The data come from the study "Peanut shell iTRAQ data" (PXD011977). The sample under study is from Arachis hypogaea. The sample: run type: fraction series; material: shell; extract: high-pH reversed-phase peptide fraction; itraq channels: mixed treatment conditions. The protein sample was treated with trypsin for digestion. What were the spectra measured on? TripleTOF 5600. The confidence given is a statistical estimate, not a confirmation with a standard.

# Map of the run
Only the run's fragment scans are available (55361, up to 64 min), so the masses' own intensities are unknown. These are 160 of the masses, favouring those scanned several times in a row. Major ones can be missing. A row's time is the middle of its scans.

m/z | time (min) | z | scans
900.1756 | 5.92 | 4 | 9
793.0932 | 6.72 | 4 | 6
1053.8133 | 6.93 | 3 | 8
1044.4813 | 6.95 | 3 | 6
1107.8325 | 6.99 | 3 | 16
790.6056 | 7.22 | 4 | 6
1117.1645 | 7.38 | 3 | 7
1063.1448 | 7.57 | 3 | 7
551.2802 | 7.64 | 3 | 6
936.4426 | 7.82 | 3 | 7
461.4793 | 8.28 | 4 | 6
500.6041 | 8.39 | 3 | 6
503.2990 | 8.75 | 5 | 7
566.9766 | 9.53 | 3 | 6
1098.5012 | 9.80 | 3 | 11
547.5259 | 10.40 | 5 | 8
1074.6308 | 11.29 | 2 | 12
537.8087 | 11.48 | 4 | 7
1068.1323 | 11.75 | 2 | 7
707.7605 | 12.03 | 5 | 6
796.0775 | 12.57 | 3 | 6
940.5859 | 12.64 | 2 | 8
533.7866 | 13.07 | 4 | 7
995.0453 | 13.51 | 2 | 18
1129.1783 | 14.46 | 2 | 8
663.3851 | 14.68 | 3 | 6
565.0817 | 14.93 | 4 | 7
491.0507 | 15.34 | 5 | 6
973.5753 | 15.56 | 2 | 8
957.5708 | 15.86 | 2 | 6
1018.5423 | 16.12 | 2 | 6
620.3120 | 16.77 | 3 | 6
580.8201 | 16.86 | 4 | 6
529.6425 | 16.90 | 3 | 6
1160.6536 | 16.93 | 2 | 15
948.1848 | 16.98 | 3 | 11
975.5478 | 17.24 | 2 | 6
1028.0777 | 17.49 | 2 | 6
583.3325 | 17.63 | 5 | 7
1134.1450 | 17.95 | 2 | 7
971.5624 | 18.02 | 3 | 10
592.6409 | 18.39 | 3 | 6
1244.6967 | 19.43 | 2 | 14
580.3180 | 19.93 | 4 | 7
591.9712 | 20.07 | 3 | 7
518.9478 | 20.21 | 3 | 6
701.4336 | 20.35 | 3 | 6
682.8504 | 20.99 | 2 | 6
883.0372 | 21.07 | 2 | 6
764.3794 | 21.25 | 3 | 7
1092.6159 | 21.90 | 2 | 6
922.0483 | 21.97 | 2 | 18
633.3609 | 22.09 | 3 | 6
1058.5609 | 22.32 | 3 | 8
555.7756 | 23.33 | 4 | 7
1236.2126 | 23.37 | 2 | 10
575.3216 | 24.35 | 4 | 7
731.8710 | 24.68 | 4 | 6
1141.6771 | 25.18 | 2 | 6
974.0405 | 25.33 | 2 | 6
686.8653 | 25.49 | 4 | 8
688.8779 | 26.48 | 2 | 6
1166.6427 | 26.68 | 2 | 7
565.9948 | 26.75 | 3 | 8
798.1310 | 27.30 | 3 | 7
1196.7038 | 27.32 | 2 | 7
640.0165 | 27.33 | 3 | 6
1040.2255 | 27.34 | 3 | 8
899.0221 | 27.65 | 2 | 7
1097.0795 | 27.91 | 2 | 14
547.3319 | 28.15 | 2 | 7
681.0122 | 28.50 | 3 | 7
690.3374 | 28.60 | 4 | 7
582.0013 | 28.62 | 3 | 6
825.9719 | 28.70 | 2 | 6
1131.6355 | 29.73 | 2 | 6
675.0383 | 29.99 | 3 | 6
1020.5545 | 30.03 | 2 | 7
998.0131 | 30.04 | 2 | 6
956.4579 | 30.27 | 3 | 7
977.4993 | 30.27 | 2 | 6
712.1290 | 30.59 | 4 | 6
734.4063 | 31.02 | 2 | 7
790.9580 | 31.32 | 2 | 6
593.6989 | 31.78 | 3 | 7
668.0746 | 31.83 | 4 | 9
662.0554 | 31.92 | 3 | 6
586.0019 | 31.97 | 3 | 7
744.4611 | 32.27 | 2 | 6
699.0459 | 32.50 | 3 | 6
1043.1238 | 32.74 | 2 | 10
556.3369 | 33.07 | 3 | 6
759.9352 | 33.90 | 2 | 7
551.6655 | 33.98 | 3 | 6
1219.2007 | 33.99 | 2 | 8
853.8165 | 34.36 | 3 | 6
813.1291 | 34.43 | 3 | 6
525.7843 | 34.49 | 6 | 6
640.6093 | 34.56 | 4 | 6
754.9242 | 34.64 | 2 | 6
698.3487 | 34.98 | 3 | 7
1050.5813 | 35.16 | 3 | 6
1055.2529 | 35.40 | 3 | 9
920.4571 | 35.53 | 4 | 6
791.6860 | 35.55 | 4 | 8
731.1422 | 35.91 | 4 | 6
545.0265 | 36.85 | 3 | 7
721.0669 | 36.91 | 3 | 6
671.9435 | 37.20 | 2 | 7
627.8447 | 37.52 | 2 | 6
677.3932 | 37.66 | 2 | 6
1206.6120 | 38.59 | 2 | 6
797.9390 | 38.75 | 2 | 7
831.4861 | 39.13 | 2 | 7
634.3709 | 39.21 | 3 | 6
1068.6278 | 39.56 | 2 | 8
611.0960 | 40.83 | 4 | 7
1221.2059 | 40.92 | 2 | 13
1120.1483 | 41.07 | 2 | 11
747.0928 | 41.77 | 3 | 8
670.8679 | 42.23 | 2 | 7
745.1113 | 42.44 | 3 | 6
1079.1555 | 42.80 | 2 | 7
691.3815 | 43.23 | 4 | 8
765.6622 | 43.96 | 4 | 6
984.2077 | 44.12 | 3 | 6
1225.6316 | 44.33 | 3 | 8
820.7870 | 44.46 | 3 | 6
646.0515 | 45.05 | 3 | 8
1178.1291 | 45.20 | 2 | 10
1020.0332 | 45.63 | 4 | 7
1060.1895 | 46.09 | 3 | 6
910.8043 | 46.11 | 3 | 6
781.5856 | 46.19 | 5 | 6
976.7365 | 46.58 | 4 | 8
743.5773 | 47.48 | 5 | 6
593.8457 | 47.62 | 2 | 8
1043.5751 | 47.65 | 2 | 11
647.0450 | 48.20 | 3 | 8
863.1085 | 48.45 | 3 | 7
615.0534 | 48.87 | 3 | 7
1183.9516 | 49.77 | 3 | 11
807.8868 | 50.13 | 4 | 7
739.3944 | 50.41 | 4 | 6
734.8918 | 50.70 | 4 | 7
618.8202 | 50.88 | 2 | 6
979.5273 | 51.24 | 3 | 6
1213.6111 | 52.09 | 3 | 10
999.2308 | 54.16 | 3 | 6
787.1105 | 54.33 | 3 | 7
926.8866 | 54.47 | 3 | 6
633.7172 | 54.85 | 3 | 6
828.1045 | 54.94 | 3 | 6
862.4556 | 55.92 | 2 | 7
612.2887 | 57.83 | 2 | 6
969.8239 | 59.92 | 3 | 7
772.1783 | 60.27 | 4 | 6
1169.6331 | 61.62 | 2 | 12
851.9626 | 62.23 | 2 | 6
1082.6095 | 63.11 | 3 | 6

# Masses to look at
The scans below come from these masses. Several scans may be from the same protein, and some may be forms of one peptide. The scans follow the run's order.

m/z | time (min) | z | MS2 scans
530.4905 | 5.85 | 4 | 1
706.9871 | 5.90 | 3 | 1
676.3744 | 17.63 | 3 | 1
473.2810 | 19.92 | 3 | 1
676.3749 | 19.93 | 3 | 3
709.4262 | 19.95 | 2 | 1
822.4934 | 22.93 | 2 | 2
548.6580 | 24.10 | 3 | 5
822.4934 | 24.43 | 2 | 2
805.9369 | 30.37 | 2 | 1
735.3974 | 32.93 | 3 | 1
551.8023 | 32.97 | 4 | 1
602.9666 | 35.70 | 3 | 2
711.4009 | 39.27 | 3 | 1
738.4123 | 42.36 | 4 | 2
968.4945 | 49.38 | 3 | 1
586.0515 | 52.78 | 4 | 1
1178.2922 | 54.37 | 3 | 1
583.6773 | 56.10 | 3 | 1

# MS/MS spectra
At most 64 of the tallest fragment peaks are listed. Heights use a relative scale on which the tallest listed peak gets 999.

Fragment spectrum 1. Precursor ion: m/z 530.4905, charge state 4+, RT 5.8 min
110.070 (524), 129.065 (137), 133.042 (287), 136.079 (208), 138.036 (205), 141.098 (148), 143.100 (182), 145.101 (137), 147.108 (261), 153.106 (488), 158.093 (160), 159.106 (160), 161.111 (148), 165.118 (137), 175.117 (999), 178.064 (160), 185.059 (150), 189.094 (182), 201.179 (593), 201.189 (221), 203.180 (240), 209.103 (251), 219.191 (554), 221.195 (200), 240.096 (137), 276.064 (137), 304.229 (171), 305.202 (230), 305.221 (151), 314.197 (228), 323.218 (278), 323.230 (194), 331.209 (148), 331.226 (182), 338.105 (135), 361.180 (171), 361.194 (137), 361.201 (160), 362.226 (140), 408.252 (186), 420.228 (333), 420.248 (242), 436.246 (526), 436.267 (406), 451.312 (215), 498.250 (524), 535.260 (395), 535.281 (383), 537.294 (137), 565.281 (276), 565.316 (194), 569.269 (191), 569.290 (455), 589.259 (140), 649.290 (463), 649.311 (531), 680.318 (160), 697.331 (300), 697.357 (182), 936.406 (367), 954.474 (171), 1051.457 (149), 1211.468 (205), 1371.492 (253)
Annotation: 175.117: y1 +R, 361.180: y3 +AD, 498.250: y4 +H, 569.269: y5 +A, 697.331: y6 +Q, 954.474: y9 +GSL, 535.260: y10++ +D, 436.246: b1 +[+304.2054]-M, 565.281: b2 +E, 158.093: y1-NH3, 680.318: y6-NH3, 408.252: a1, 537.294: a2, 110.070: Imm-H
Candidate peptides: {"[+304.2054]-MEQDGNADGSLQAHADR": "secure"}

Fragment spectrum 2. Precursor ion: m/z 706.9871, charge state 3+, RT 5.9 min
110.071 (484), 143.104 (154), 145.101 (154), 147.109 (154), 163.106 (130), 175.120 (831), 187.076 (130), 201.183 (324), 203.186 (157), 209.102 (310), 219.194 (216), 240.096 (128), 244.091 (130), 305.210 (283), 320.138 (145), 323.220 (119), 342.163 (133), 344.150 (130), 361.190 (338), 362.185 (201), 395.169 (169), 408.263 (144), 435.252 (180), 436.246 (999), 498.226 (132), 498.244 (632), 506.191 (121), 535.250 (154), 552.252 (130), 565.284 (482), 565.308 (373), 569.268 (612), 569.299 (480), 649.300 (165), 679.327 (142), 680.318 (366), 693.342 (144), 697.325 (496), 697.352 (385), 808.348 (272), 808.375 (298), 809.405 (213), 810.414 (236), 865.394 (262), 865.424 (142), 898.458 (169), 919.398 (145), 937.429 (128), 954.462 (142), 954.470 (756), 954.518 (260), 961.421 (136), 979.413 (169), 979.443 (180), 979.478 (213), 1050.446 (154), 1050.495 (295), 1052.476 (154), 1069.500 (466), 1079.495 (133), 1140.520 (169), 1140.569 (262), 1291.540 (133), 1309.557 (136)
Same neutral mass as scan 1, at another charge and at about the same time. Recurring here: that scan's b2, y1, y3, y4, y5, y6, y9 and y10++.
Annotation: 175.120: y1 +R, 361.190: y3 +AD, 498.244: y4 +H, 569.268: y5 +A, 697.325: y6 +Q, 810.414: y7 +L, 954.470: y9 +GS, 1069.500: y10 +D, 535.250: y10++, 1140.520: y11 +A, 436.246: b1 +[+304.2054]-M, 565.284: b2 +E, 693.342: b3 +Q, 808.375: b4 +D, 865.394: b5 +G, 979.443: b6 +N, 1050.495: b7 +A, 1309.557: b10 +DGS, 344.150: y3-NH3, 552.252: y5-NH3, 679.327: y6-H2O, 680.318: y6-NH3, 937.429: y9-NH3, 1052.476: y10-NH3, 961.421: b6-H2O, 1291.540: b10-H2O, 408.263: a1, 209.102: internal-AH, 244.091: internal-QD, 110.071: Imm-H, 305.210: cleaved tag
Candidate peptides: {"[+304.2054]-MEQDGNADGSLQAHADR": "secure"}

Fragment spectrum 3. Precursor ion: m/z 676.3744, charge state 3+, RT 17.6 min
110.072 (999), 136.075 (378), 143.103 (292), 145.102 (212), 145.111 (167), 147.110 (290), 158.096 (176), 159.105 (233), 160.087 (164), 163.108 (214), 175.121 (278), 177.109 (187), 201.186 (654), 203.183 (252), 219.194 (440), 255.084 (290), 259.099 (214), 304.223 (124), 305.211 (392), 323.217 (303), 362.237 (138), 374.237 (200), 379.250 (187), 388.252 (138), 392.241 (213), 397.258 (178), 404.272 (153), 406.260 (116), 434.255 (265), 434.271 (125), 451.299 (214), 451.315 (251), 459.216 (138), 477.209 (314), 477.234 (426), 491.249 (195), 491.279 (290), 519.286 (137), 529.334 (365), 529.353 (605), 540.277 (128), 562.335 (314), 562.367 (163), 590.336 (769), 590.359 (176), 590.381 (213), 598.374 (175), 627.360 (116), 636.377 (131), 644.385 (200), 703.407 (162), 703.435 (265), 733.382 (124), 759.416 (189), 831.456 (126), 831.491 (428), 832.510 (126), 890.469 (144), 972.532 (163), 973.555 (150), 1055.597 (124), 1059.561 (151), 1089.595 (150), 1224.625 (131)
Annotation: 175.121: y1 +R, 529.353: y5, 644.385: y6 +N[+0.9840], 972.532: y9 +TIN, 1059.561: y10 +S, 434.255: b1 +[+304.2054]-E, 491.279: b2 +G, 590.336: b3 +V, 703.435: b4 +I, 831.491: b5 +Q, 1055.597: b7 +HS, 519.286: b7-H2O++, 406.260: a1, 110.072: Imm-H, 305.211: cleaved tag
Candidate peptides: {"[+304.2054]-EGVIQHSTINN[+0.9840]LAIGR": "secure"}

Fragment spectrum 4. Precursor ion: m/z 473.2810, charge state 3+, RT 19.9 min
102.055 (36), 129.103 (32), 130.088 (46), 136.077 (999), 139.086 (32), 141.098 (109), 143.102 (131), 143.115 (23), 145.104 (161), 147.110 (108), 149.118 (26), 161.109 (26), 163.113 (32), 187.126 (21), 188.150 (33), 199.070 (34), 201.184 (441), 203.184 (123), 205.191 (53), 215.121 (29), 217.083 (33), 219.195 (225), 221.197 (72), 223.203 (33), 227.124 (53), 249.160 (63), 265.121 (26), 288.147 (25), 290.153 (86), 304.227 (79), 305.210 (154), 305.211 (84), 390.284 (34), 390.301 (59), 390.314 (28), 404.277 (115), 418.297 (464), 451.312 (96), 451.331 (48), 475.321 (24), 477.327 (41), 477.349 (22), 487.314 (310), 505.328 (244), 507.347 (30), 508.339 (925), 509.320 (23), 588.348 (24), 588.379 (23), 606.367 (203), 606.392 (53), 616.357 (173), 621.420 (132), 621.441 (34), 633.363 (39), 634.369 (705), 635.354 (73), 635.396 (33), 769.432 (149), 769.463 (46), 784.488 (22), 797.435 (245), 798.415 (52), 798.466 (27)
Annotation: 451.312: y1 +K[+304.2054], 508.339: y2 +G, 621.420: y3 +I, 784.488: y4 +Y, 418.297: b1 +[+304.2054]-L, 505.328: b2 +S, 634.369: b3 +E, 797.435: b4 +Y, 487.314: b2-H2O, 616.357: b3-H2O, 390.301: a1, 477.327: a2, 606.367: a3, 199.070: internal-SE-H2O, 217.083: internal-SE, 102.055: Imm-E, 136.077: Imm-Y, 305.211: cleaved tag
Candidate peptides: {"[+304.2054]-LSEYIGK[+304.2054]": "secure"}

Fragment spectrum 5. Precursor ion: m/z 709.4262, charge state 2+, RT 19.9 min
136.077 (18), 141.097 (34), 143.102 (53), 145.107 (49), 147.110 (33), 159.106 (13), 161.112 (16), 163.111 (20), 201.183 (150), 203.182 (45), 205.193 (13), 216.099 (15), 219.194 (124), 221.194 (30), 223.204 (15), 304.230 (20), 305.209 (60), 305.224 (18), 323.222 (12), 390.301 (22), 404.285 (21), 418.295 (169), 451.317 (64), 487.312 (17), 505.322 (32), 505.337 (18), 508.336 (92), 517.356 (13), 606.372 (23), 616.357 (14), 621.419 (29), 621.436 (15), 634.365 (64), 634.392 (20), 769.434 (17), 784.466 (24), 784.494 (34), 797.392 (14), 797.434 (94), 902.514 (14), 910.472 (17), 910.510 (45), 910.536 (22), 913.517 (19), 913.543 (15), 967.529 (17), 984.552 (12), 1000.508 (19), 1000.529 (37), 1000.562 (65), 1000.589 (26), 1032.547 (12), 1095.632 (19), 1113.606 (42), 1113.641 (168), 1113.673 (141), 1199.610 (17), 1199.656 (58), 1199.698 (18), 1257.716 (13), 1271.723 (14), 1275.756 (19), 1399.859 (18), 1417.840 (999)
The same neutral mass as scan 4, in a different charge state and at about the same time. The peaks in common include scan 4's b1, b2, b3, b4, y1, y2, y3 and y4.
Annotation: 451.317: y1 +K[+304.2054], 508.336: y2 +G, 621.419: y3 +I, 784.494: y4 +Y, 913.517: y5 +E, 1000.562: y6 +S, 418.295: b1 +[+304.2054]-L, 505.322: b2 +S, 634.365: b3 +E, 797.434: b4 +Y, 910.510: b5 +I, 967.529: b6 +G, 487.312: b2-H2O, 616.357: b3-H2O, 390.301: a1, 606.372: a3, 769.434: a4, 1417.840: prec, 136.077: Imm-Y, 305.209: cleaved tag
Candidate peptides: {"[+304.2054]-LSEYIGK[+304.2054]": "secure"}

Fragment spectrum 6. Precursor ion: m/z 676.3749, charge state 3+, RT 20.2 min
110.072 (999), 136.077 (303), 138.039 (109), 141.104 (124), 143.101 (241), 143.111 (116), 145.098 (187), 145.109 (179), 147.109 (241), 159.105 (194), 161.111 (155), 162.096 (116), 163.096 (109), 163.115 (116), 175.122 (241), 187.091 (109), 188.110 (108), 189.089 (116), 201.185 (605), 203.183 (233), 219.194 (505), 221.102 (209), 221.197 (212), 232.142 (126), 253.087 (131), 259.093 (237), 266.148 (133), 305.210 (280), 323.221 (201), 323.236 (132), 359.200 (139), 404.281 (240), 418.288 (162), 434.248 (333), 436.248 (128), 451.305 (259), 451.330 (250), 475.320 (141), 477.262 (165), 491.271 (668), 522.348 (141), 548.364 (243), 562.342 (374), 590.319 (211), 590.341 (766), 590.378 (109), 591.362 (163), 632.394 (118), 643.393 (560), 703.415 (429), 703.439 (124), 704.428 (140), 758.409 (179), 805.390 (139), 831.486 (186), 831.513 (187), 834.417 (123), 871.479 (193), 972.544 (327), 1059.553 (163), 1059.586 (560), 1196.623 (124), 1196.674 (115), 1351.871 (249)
The same precursor as scan 3, but 3 min later. A modification may sit on another residue here, which would move the fragments between the two sites. The peaks in common include scan 3's b1, b2, b3, b4, b5, y1 and y9.
Annotation: 175.122: y1 +R, 232.142: y2 +G, 643.393: y6, 758.409: y7 +N[+0.9840], 436.248: y8++ +I, 972.544: y9 +T, 1059.586: y10 +S, 1196.623: y11 +H, 434.248: b1 +[+304.2054]-E, 491.271: b2 +G, 590.341: b3 +V, 703.439: b4 +I, 831.486: b5 +Q, 590.319: y11-NH3++, 562.342: a3, 110.072: Imm-H, 305.210: cleaved tag
Candidate peptides: {"[+304.2054]-EGVIQHSTIN[+0.9840]NLAIGR": "secure"}

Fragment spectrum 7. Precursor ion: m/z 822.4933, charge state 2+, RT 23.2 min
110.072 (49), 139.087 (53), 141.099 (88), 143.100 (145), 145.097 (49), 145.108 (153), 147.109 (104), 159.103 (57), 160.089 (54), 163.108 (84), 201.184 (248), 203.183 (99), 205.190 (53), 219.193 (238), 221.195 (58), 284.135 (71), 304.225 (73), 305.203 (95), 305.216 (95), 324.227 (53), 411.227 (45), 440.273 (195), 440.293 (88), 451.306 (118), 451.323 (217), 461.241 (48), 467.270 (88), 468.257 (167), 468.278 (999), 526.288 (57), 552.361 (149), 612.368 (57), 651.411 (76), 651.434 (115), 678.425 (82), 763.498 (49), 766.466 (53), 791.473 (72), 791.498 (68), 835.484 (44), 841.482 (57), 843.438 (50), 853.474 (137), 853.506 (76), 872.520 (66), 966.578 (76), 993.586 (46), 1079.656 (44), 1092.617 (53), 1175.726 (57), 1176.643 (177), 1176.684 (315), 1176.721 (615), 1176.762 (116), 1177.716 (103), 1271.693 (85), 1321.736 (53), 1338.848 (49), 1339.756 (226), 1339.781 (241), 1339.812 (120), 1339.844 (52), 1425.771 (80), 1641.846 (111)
Annotation: 451.323: y1 +K[+304.2054], 552.361: y2 +T, 651.434: y3 +V, 766.466: y4 +D, 853.506: y5 +S, 966.578: y6 +I, 1079.656: y7 +L, 1176.721: y8 +P, 468.278: b1 +[+304.2054]-Y, 678.425: b3 +PL, 791.498: b4 +I, 1092.617: b7 +SDV, 835.484: y5-H2O, 440.273: a1, 324.227: internal-PLI, 526.288: internal-PLISD, 305.216: cleaved tag, 1177.716: y8 13C
Candidate peptides: {"[+304.2054]-YPLISDVTK[+304.2054]": "secure"}

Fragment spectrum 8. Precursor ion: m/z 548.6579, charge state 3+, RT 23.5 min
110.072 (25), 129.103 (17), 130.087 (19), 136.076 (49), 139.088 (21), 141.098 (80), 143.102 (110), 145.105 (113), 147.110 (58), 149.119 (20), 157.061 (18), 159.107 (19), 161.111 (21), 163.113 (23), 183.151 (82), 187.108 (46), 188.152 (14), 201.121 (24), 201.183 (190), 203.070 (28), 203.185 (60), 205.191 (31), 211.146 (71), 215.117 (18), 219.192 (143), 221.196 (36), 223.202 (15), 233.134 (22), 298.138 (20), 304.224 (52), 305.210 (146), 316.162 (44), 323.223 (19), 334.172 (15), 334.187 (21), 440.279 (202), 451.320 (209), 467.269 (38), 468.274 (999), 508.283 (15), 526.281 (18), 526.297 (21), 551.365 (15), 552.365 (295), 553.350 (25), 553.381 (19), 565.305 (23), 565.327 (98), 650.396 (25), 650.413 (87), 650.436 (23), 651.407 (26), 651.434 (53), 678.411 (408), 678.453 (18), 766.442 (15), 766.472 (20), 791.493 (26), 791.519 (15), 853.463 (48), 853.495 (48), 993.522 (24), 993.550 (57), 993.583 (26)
Same neutral mass as scan 7, in a different charge state and at about the same time. The peaks in common include that scan's b1, b3, b4, y1, y2, y3 and y5.
Annotation: 451.320: y1 +K[+304.2054], 552.365: y2 +T, 651.434: y3 +V, 853.495: y5 +SD, 468.274: b1 +[+304.2054]-Y, 565.327: b2 +P, 678.411: b3 +L, 791.493: b4 +I, 993.550: b6 +SD, 440.279: a1, 650.413: a3, 183.151: internal-PL-CO, 201.121: internal-IS, 211.146: internal-PL, 136.076: Imm-Y, 305.210: cleaved tag
Candidate peptides: {"[+304.2054]-YPLISDVTK[+304.2054]": "secure"}

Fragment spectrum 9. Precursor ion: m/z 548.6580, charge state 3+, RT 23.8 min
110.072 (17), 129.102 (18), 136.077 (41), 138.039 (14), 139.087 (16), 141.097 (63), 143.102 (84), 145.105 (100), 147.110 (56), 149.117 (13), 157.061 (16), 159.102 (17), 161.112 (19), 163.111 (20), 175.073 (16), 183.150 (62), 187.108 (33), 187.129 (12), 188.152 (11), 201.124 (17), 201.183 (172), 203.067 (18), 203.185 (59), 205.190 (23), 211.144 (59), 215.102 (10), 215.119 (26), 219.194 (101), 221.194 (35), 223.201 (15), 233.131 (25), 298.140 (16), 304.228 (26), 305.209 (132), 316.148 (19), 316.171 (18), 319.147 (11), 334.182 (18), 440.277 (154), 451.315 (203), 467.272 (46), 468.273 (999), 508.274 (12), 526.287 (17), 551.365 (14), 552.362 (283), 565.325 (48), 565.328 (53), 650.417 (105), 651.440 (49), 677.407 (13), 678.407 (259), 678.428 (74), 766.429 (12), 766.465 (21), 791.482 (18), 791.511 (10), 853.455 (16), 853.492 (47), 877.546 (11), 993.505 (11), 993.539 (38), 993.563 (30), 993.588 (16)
Same precursor as scan 8 and at about the same time. The peaks in common include scan 8's b2, b3, b4, b6, y1, y2, y3 and y5.
Annotation: 451.315: y1 +K[+304.2054], 552.362: y2 +T, 651.440: y3 +V, 766.465: y4 +D, 853.492: y5 +S, 468.273: b1 +[+304.2054]-Y, 565.328: b2 +P, 678.407: b3 +L, 791.482: b4 +I, 993.563: b6 +SD, 440.277: a1, 650.417: a3, 183.150: internal-PL-CO, 187.108: internal-DV-CO, 201.124: internal-IS, 203.067: internal-SD, 211.144: internal-PL, 215.102: internal-DV, 298.140: internal-ISD-H2O, 316.148: internal-ISD, 526.287: internal-PLISD, 136.077: Imm-Y, 305.209: cleaved tag
Candidate peptides: {"[+304.2054]-YPLISDVTK[+304.2054]": "secure"}

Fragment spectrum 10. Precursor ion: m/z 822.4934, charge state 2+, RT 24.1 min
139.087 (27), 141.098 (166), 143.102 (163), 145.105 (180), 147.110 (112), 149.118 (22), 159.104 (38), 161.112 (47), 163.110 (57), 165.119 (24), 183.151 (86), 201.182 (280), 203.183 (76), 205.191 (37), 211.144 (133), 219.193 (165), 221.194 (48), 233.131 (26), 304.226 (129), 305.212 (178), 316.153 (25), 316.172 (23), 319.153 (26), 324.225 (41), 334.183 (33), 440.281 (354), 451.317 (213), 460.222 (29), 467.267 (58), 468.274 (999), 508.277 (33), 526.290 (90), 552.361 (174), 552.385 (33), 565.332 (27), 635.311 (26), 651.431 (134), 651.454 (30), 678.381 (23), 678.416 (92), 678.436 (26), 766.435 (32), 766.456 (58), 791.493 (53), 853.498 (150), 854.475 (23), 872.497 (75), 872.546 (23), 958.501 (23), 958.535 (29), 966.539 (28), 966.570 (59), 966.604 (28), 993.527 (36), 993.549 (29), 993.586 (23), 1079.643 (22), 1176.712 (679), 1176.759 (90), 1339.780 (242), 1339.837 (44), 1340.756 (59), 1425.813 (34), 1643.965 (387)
Same precursor as scan 7. Shared peaks include that scan's y1, y2, y3, y4, y5, y6, y7 and y8.
Annotation: 451.317: y1 +K[+304.2054], 552.361: y2 +T, 651.431: y3 +V, 766.456: y4 +D, 853.498: y5 +S, 966.570: y6 +I, 1079.643: y7 +L, 1176.712: y8 +P, 468.274: b1 +[+304.2054]-Y, 565.332: b2 +P, 678.416: b3 +L, 791.493: b4 +I, 993.549: b6 +SD, 440.281: a1, 1643.965: prec, 211.144: internal-PL, 324.225: internal-PLI, 305.212: cleaved tag
Candidate peptides: {"[+304.2054]-YPLISDVTK[+304.2054]": "secure"}

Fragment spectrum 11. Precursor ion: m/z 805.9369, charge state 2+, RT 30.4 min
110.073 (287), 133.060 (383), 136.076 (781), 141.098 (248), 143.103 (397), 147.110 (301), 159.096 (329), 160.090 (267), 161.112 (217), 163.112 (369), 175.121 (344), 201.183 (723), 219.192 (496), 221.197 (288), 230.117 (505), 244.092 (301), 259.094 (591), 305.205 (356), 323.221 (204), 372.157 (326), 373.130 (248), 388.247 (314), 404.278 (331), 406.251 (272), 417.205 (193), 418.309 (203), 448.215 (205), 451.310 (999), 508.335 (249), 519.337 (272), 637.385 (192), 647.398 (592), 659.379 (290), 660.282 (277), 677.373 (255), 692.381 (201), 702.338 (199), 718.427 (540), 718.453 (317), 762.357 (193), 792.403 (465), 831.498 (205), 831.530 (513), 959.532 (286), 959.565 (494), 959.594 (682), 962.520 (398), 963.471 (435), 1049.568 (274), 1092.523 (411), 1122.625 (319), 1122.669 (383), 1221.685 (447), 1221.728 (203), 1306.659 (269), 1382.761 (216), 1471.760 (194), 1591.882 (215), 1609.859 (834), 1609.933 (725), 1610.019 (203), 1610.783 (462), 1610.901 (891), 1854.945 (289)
Annotation: 133.060: y1 +N, 1092.523: y9, 406.251: b1 +[+304.2054]-T, 519.337: b2 +L, 647.398: b3 +Q, 718.427: b4 +A, 831.530: b5 +L, 959.594: b6 +Q, 1122.625: b7 +Y, 1221.728: b8 +V, 244.092: y2-H2O, 372.157: y3-H2O, 373.130: y3-NH3, 136.076: Imm-Y
Candidate peptides: {"[+304.2054]-TLQALQYVQEN": "secure"}

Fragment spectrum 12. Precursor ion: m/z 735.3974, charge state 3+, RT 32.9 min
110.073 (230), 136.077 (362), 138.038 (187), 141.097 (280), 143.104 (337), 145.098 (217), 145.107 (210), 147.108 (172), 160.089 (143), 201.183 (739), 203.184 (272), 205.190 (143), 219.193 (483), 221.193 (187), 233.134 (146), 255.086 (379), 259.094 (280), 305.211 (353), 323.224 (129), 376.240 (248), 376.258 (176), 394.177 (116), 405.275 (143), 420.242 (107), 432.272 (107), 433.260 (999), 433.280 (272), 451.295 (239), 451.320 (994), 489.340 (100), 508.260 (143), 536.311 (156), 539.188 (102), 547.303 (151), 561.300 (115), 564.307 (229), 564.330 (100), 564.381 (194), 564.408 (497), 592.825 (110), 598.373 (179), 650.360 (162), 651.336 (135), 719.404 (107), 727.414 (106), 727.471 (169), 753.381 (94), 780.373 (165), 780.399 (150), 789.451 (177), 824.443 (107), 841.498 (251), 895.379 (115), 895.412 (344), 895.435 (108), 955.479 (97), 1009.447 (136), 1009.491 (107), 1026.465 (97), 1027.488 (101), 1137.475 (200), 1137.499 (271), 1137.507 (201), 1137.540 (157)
Annotation: 451.320: y1 +K[+304.2054], 564.408: y2 +L, 727.471: y3 +Y, 841.498: y4 +N, 598.373: y7++ +QLL, 564.307: b2 +[+304.2054]-QM, 651.336: b3 +S, 780.399: b4 +E, 895.412: b5 +D, 1009.447: b6 +N, 1137.507: b7 +Q, 405.275: a1, 536.311: a2, 136.077: Imm-Y, 305.211: cleaved tag
Candidate peptides: {"[+304.2054]-QMSEDNQLLNYLK[+304.2054]": "secure"}

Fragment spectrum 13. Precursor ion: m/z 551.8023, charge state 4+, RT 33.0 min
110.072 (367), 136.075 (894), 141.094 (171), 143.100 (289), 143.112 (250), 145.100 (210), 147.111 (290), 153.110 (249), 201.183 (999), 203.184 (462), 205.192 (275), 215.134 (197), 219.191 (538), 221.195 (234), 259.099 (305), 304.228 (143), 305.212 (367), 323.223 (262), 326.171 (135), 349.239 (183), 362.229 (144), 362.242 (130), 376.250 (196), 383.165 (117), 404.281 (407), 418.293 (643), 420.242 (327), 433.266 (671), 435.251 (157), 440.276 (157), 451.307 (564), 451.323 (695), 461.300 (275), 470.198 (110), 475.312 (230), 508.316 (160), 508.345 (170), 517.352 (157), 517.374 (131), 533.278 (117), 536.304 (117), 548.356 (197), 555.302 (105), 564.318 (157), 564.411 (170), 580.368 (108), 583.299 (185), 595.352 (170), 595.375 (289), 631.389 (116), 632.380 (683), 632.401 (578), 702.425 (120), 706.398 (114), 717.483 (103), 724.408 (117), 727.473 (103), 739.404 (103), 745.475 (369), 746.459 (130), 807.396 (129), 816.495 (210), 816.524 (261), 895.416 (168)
The same neutral mass as scan 12, in a different charge state and at about the same time. Shared peaks include that scan's b2, b5, y1, y2 and y3.
Annotation: 451.323: y1 +K[+304.2054], 564.411: y2 +L, 727.473: y3 +Y, 564.318: b2 +[+304.2054]-QM, 895.416: b5 +SED, 136.075: Imm-Y
Candidate peptides: {"[+304.2054]-QMSEDNQLLNYLK[+304.2054]": "secure"}

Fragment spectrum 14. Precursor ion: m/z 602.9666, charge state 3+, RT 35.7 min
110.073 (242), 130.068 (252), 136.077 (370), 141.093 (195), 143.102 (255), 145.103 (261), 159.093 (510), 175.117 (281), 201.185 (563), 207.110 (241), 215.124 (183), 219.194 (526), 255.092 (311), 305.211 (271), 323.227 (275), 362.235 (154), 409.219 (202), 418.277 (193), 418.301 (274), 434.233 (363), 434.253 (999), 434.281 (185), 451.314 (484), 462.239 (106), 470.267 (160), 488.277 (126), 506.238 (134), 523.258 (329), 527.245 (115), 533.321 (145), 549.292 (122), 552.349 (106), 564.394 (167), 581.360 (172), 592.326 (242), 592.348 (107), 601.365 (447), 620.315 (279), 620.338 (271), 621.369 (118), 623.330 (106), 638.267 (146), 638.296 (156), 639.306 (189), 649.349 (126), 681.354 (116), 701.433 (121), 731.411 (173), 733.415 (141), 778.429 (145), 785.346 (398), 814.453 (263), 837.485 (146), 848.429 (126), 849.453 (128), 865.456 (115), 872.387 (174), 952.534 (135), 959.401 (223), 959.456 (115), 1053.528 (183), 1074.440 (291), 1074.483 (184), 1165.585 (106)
Annotation: 175.117: y1 +R, 409.219: y3 +FS, 523.258: y4 +N, 638.296: y5 +D, 785.346: y6 +F, 872.387: y7 +S, 959.401: y8 +S, 1074.440: y9 +D, 434.253: b1 +[+304.2054]-E, 620.338: b2 +W, 733.415: b3 +L, 848.429: b4 +D, 506.238: y4-NH3, 592.348: a2, 159.093: Imm-W, 305.211: cleaved tag
Candidate peptides: {"[+304.2054]-EWLDSSFDNFSR": "secure"}

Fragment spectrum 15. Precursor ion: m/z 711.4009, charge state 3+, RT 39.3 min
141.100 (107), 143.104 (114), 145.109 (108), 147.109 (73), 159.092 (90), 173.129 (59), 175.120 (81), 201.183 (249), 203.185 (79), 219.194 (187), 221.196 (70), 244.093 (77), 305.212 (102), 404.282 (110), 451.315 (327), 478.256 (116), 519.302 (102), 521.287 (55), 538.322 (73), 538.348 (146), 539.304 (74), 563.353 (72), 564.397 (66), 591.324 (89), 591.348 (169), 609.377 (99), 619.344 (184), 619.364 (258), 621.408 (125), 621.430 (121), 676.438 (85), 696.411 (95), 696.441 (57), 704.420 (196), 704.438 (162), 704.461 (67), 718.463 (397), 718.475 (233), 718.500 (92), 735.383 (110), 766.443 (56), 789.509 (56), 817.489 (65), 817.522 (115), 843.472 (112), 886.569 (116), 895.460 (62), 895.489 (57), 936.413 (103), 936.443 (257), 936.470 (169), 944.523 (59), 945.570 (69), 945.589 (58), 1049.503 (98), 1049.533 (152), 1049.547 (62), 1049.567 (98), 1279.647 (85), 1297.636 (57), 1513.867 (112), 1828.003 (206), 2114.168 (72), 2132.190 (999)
Annotation: 175.120: y1 +R, 619.364: y5, 766.443: b4, 895.489: b5 +E, 1513.867: b7 +WK[+304.2054], 159.092: Imm-W, 305.212: cleaved tag
Candidate peptides: {"[+304.2054]-SFLNEWK[+304.2054]PIFSR": "favoured"}

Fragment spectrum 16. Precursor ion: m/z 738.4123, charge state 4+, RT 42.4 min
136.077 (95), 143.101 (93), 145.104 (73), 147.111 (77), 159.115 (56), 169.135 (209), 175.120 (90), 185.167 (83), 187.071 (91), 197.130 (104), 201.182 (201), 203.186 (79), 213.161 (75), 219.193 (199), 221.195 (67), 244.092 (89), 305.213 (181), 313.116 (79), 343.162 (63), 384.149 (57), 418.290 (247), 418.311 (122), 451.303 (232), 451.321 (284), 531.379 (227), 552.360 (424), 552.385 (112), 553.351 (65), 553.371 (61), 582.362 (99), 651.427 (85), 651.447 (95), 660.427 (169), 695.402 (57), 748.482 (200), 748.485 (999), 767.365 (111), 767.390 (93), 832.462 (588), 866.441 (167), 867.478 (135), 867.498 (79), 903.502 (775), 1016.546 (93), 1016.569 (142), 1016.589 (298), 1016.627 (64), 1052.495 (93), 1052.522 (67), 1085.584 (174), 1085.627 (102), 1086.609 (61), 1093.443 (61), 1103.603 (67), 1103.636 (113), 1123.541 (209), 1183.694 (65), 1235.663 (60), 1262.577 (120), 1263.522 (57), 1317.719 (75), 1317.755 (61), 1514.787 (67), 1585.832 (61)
Annotation: -
Candidate peptides: unassigned

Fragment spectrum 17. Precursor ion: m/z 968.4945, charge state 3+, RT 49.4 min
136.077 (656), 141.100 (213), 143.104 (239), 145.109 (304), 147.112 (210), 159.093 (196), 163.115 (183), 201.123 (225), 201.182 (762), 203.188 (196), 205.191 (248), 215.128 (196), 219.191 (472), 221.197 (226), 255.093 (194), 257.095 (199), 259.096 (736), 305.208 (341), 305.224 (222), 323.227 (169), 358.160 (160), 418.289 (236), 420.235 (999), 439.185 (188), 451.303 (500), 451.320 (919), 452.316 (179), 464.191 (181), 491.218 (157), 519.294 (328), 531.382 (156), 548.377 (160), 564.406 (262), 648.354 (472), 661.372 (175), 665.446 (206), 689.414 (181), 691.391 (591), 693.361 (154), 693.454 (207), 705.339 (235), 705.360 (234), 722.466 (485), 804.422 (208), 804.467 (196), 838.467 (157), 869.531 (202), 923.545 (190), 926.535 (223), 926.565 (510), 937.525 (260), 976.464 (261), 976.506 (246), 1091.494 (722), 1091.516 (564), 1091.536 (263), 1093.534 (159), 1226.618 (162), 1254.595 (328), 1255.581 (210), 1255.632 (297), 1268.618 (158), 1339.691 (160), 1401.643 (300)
Annotation: 451.320: y1 +K[+304.2054], 564.406: y2 +I, 665.446: y3 +T, 722.466: y4 +G, 869.531: y5 +F, 926.565: y6 +G, 420.235: b1 +[+304.2054]-D, 648.354: b3 +VE, 705.360: b4 +G, 976.506: b7 +VGD, 1091.516: b8 +D, 1254.595: b9 +Y, 1401.643: b10 +F, 1091.536: y18-NH3++, 136.077: Imm-Y
Candidate peptides: {"[+304.2054]-DVEGVGDDYFFGSGDLGFGTIK[+304.2054]": "secure"}

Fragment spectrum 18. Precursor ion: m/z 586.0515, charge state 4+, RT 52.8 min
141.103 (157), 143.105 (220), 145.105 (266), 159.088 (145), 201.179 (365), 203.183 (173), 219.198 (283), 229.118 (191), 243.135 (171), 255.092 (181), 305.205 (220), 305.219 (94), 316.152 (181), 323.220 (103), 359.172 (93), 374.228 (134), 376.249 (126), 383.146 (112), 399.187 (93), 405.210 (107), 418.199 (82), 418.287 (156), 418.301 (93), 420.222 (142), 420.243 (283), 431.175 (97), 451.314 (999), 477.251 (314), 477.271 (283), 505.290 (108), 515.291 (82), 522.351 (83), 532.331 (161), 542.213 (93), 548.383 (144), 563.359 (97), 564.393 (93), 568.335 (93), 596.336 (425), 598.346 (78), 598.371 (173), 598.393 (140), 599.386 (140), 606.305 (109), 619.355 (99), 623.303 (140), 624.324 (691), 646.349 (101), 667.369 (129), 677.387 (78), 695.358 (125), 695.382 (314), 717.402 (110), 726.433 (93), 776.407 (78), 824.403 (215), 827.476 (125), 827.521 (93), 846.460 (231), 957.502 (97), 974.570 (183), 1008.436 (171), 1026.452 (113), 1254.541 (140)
Annotation: 451.314: y1 +K[+304.2054], 598.393: y2 +F, 726.433: y3 +Q, 827.476: y4 +T, 974.570: y5 +F, 420.243: b1 +[+304.2054]-N[+0.9840], 477.251: b2 +G, 624.324: b3 +F, 695.358: b4 +A, 824.403: b5 +E, 1026.452: b7 +DS, 606.305: b3-H2O, 1008.436: b7-H2O, 596.336: a3, 667.369: a4, 431.175: internal-DSID
Candidate peptides: {"[+304.2054]-N[+0.9840]GFAEDSIDLFTQFK[+304.2054]": "secure"}

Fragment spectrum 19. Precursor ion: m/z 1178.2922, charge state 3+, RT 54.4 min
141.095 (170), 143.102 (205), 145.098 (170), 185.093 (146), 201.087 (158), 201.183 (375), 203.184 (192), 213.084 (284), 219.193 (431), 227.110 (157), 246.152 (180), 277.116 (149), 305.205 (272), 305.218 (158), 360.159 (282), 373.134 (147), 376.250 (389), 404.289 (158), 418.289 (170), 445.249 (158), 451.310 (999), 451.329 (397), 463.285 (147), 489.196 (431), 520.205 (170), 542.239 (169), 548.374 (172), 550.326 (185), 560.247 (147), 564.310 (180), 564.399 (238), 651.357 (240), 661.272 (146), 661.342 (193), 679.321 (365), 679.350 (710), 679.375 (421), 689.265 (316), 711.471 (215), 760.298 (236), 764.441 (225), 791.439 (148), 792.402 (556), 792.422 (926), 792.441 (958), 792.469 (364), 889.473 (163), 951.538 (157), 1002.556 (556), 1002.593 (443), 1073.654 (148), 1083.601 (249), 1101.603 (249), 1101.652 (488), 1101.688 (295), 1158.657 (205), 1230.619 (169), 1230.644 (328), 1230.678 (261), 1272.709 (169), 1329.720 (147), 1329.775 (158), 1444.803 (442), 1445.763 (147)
Annotation: 451.310: y1 +K[+304.2054], 564.399: y2 +I, 711.471: y3 +F, 1083.601: y6 +DQE, 1230.678: y7 +F, 1329.720: y8 +V, 376.250: b1 +[+304.2054]-A, 463.285: b2 +S, 679.350: b4 +SE, 792.441: b5 +L, 1002.593: b7 +PL, 1101.652: b8 +V, 1158.657: b9 +G, 1272.709: b10 +N, 1444.803: b12 +TA, 951.538: y5-NH3, 792.422: y11-NH3++, 661.342: b4-H2O, 651.357: a4, 1073.654: a8, 360.159: internal-PDF, 373.134: internal-DQE, 489.196: internal-PDFE, 520.205: internal-FDQE
Candidate peptides: {"[+304.2054]-ASSELPLVGNTAPDFEAEAVFDQEFIK[+304.2054]": "secure"}

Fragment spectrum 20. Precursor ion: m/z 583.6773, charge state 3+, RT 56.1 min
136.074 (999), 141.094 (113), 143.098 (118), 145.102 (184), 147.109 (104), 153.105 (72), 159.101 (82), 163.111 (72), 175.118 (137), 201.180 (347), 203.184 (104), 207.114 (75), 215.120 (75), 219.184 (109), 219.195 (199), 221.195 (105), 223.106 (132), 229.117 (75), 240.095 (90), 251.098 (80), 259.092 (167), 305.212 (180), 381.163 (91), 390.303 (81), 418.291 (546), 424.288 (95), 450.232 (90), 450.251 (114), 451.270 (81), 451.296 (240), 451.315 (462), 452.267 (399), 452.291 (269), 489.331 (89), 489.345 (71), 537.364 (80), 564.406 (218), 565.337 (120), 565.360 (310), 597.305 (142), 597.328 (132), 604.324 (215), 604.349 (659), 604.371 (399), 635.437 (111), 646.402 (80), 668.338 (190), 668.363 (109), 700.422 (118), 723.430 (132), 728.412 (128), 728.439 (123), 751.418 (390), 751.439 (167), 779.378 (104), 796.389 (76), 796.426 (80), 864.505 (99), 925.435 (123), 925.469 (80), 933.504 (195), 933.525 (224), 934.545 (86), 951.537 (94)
Annotation: 451.315: y1 +K[+304.2054], 564.406: y2 +L, 635.437: y3 +A, 418.291: b1 +[+304.2054]-L, 489.331: b2 +A, 604.371: b3 +D, 751.439: b4 +F, 864.505: b5 +L, 951.537: b6 +S, 933.525: b6-H2O, 390.303: a1, 723.430: a4, 136.074: Imm-Y, 305.212: cleaved tag
Candidate peptides: {"[+304.2054]-LADFLSYALK[+304.2054]": "secure"}

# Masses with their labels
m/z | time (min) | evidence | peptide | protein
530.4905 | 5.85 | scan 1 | [+304.2054]-MEQDGNADGSLQAHADR | Uncharacterized protein (A0A445CW74)
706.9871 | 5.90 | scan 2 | [+304.2054]-MEQDGNADGSLQAHADR | Uncharacterized protein (A0A445CW74)
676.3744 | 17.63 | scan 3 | [+304.2054]-EGVIQHSTINN[+0.9840]LAIGR | thioredoxin-dependent peroxiredoxin (A0A445CRH1)
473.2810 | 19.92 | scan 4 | [+304.2054]-LSEYIGK[+304.2054] | thioredoxin-dependent peroxiredoxin (A0A445CRH1)
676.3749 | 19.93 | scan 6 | [+304.2054]-EGVIQHSTIN[+0.9840]NLAIGR | thioredoxin-dependent peroxiredoxin (A0A445CRH1)
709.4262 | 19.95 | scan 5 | [+304.2054]-LSEYIGK[+304.2054] | thioredoxin-dependent peroxiredoxin (A0A445CRH1)
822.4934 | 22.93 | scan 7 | [+304.2054]-YPLISDVTK[+304.2054] | thioredoxin-dependent peroxiredoxin (A0A445CRH1)
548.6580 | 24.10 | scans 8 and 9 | [+304.2054]-YPLISDVTK[+304.2054] | thioredoxin-dependent peroxiredoxin (A0A445CRH1)
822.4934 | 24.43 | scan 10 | [+304.2054]-YPLISDVTK[+304.2054] | thioredoxin-dependent peroxiredoxin (A0A445CRH1)
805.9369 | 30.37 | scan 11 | [+304.2054]-TLQALQYVQEN | thioredoxin-dependent peroxiredoxin (A0A445CRH1)
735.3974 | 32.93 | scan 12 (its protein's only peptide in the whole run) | [+304.2054]-QMSEDNQLLNYLK[+304.2054] | XS domain-containing protein (A0A445AFA0) (rests on one peptide)
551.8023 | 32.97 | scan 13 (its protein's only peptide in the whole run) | [+304.2054]-QMSEDNQLLNYLK[+304.2054] | XS domain-containing protein (A0A445AFA0) (rests on one peptide)
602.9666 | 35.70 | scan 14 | [+304.2054]-EWLDSSFDNFSR | a variant or close relative of Uncharacterized protein (A0A445CW74)
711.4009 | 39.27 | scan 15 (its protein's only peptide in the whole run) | [+304.2054]-SFLNEWK[+304.2054]PIFSR (uncertain) | UDP-arabinopyranose mutase (A0A445DCU5), if the peptide is right (rests on one peptide)
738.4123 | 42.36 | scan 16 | unlabelled | -
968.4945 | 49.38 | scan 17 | [+304.2054]-DVEGVGDDYFFGSGDLGFGTIK[+304.2054] | Uncharacterized protein (A0A445CW74)
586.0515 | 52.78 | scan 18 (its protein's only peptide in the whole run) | [+304.2054]-N[+0.9840]GFAEDSIDLFTQFK[+304.2054] | DYW domain-containing protein (A0A445AAW1) (rests on one peptide)
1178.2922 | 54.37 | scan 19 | [+304.2054]-ASSELPLVGNTAPDFEAEAVFDQEFIK[+304.2054] | thioredoxin-dependent peroxiredoxin (A0A445CRH1)
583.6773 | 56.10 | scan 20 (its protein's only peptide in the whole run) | [+304.2054]-LADFLSYALK[+304.2054] | Lipoxygenase (A0A0D4CI32) (rests on one peptide)

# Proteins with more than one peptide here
- Scans 1, 2, 14 and 17: 3 peptides of Uncharacterized protein (Ahy_A06g030366, A0A445CW74) or of its close relatives.
- Scans 3, 4, 5, 6, 7, 8, 9, 10, 11 and 19: 5 peptides of thioredoxin-dependent peroxiredoxin (Ahy_A06g028677, A0A445CRH1). These scans cover residues 69-95, 98-104, 170-178, 204-219 and 227-237 of its 267 residues.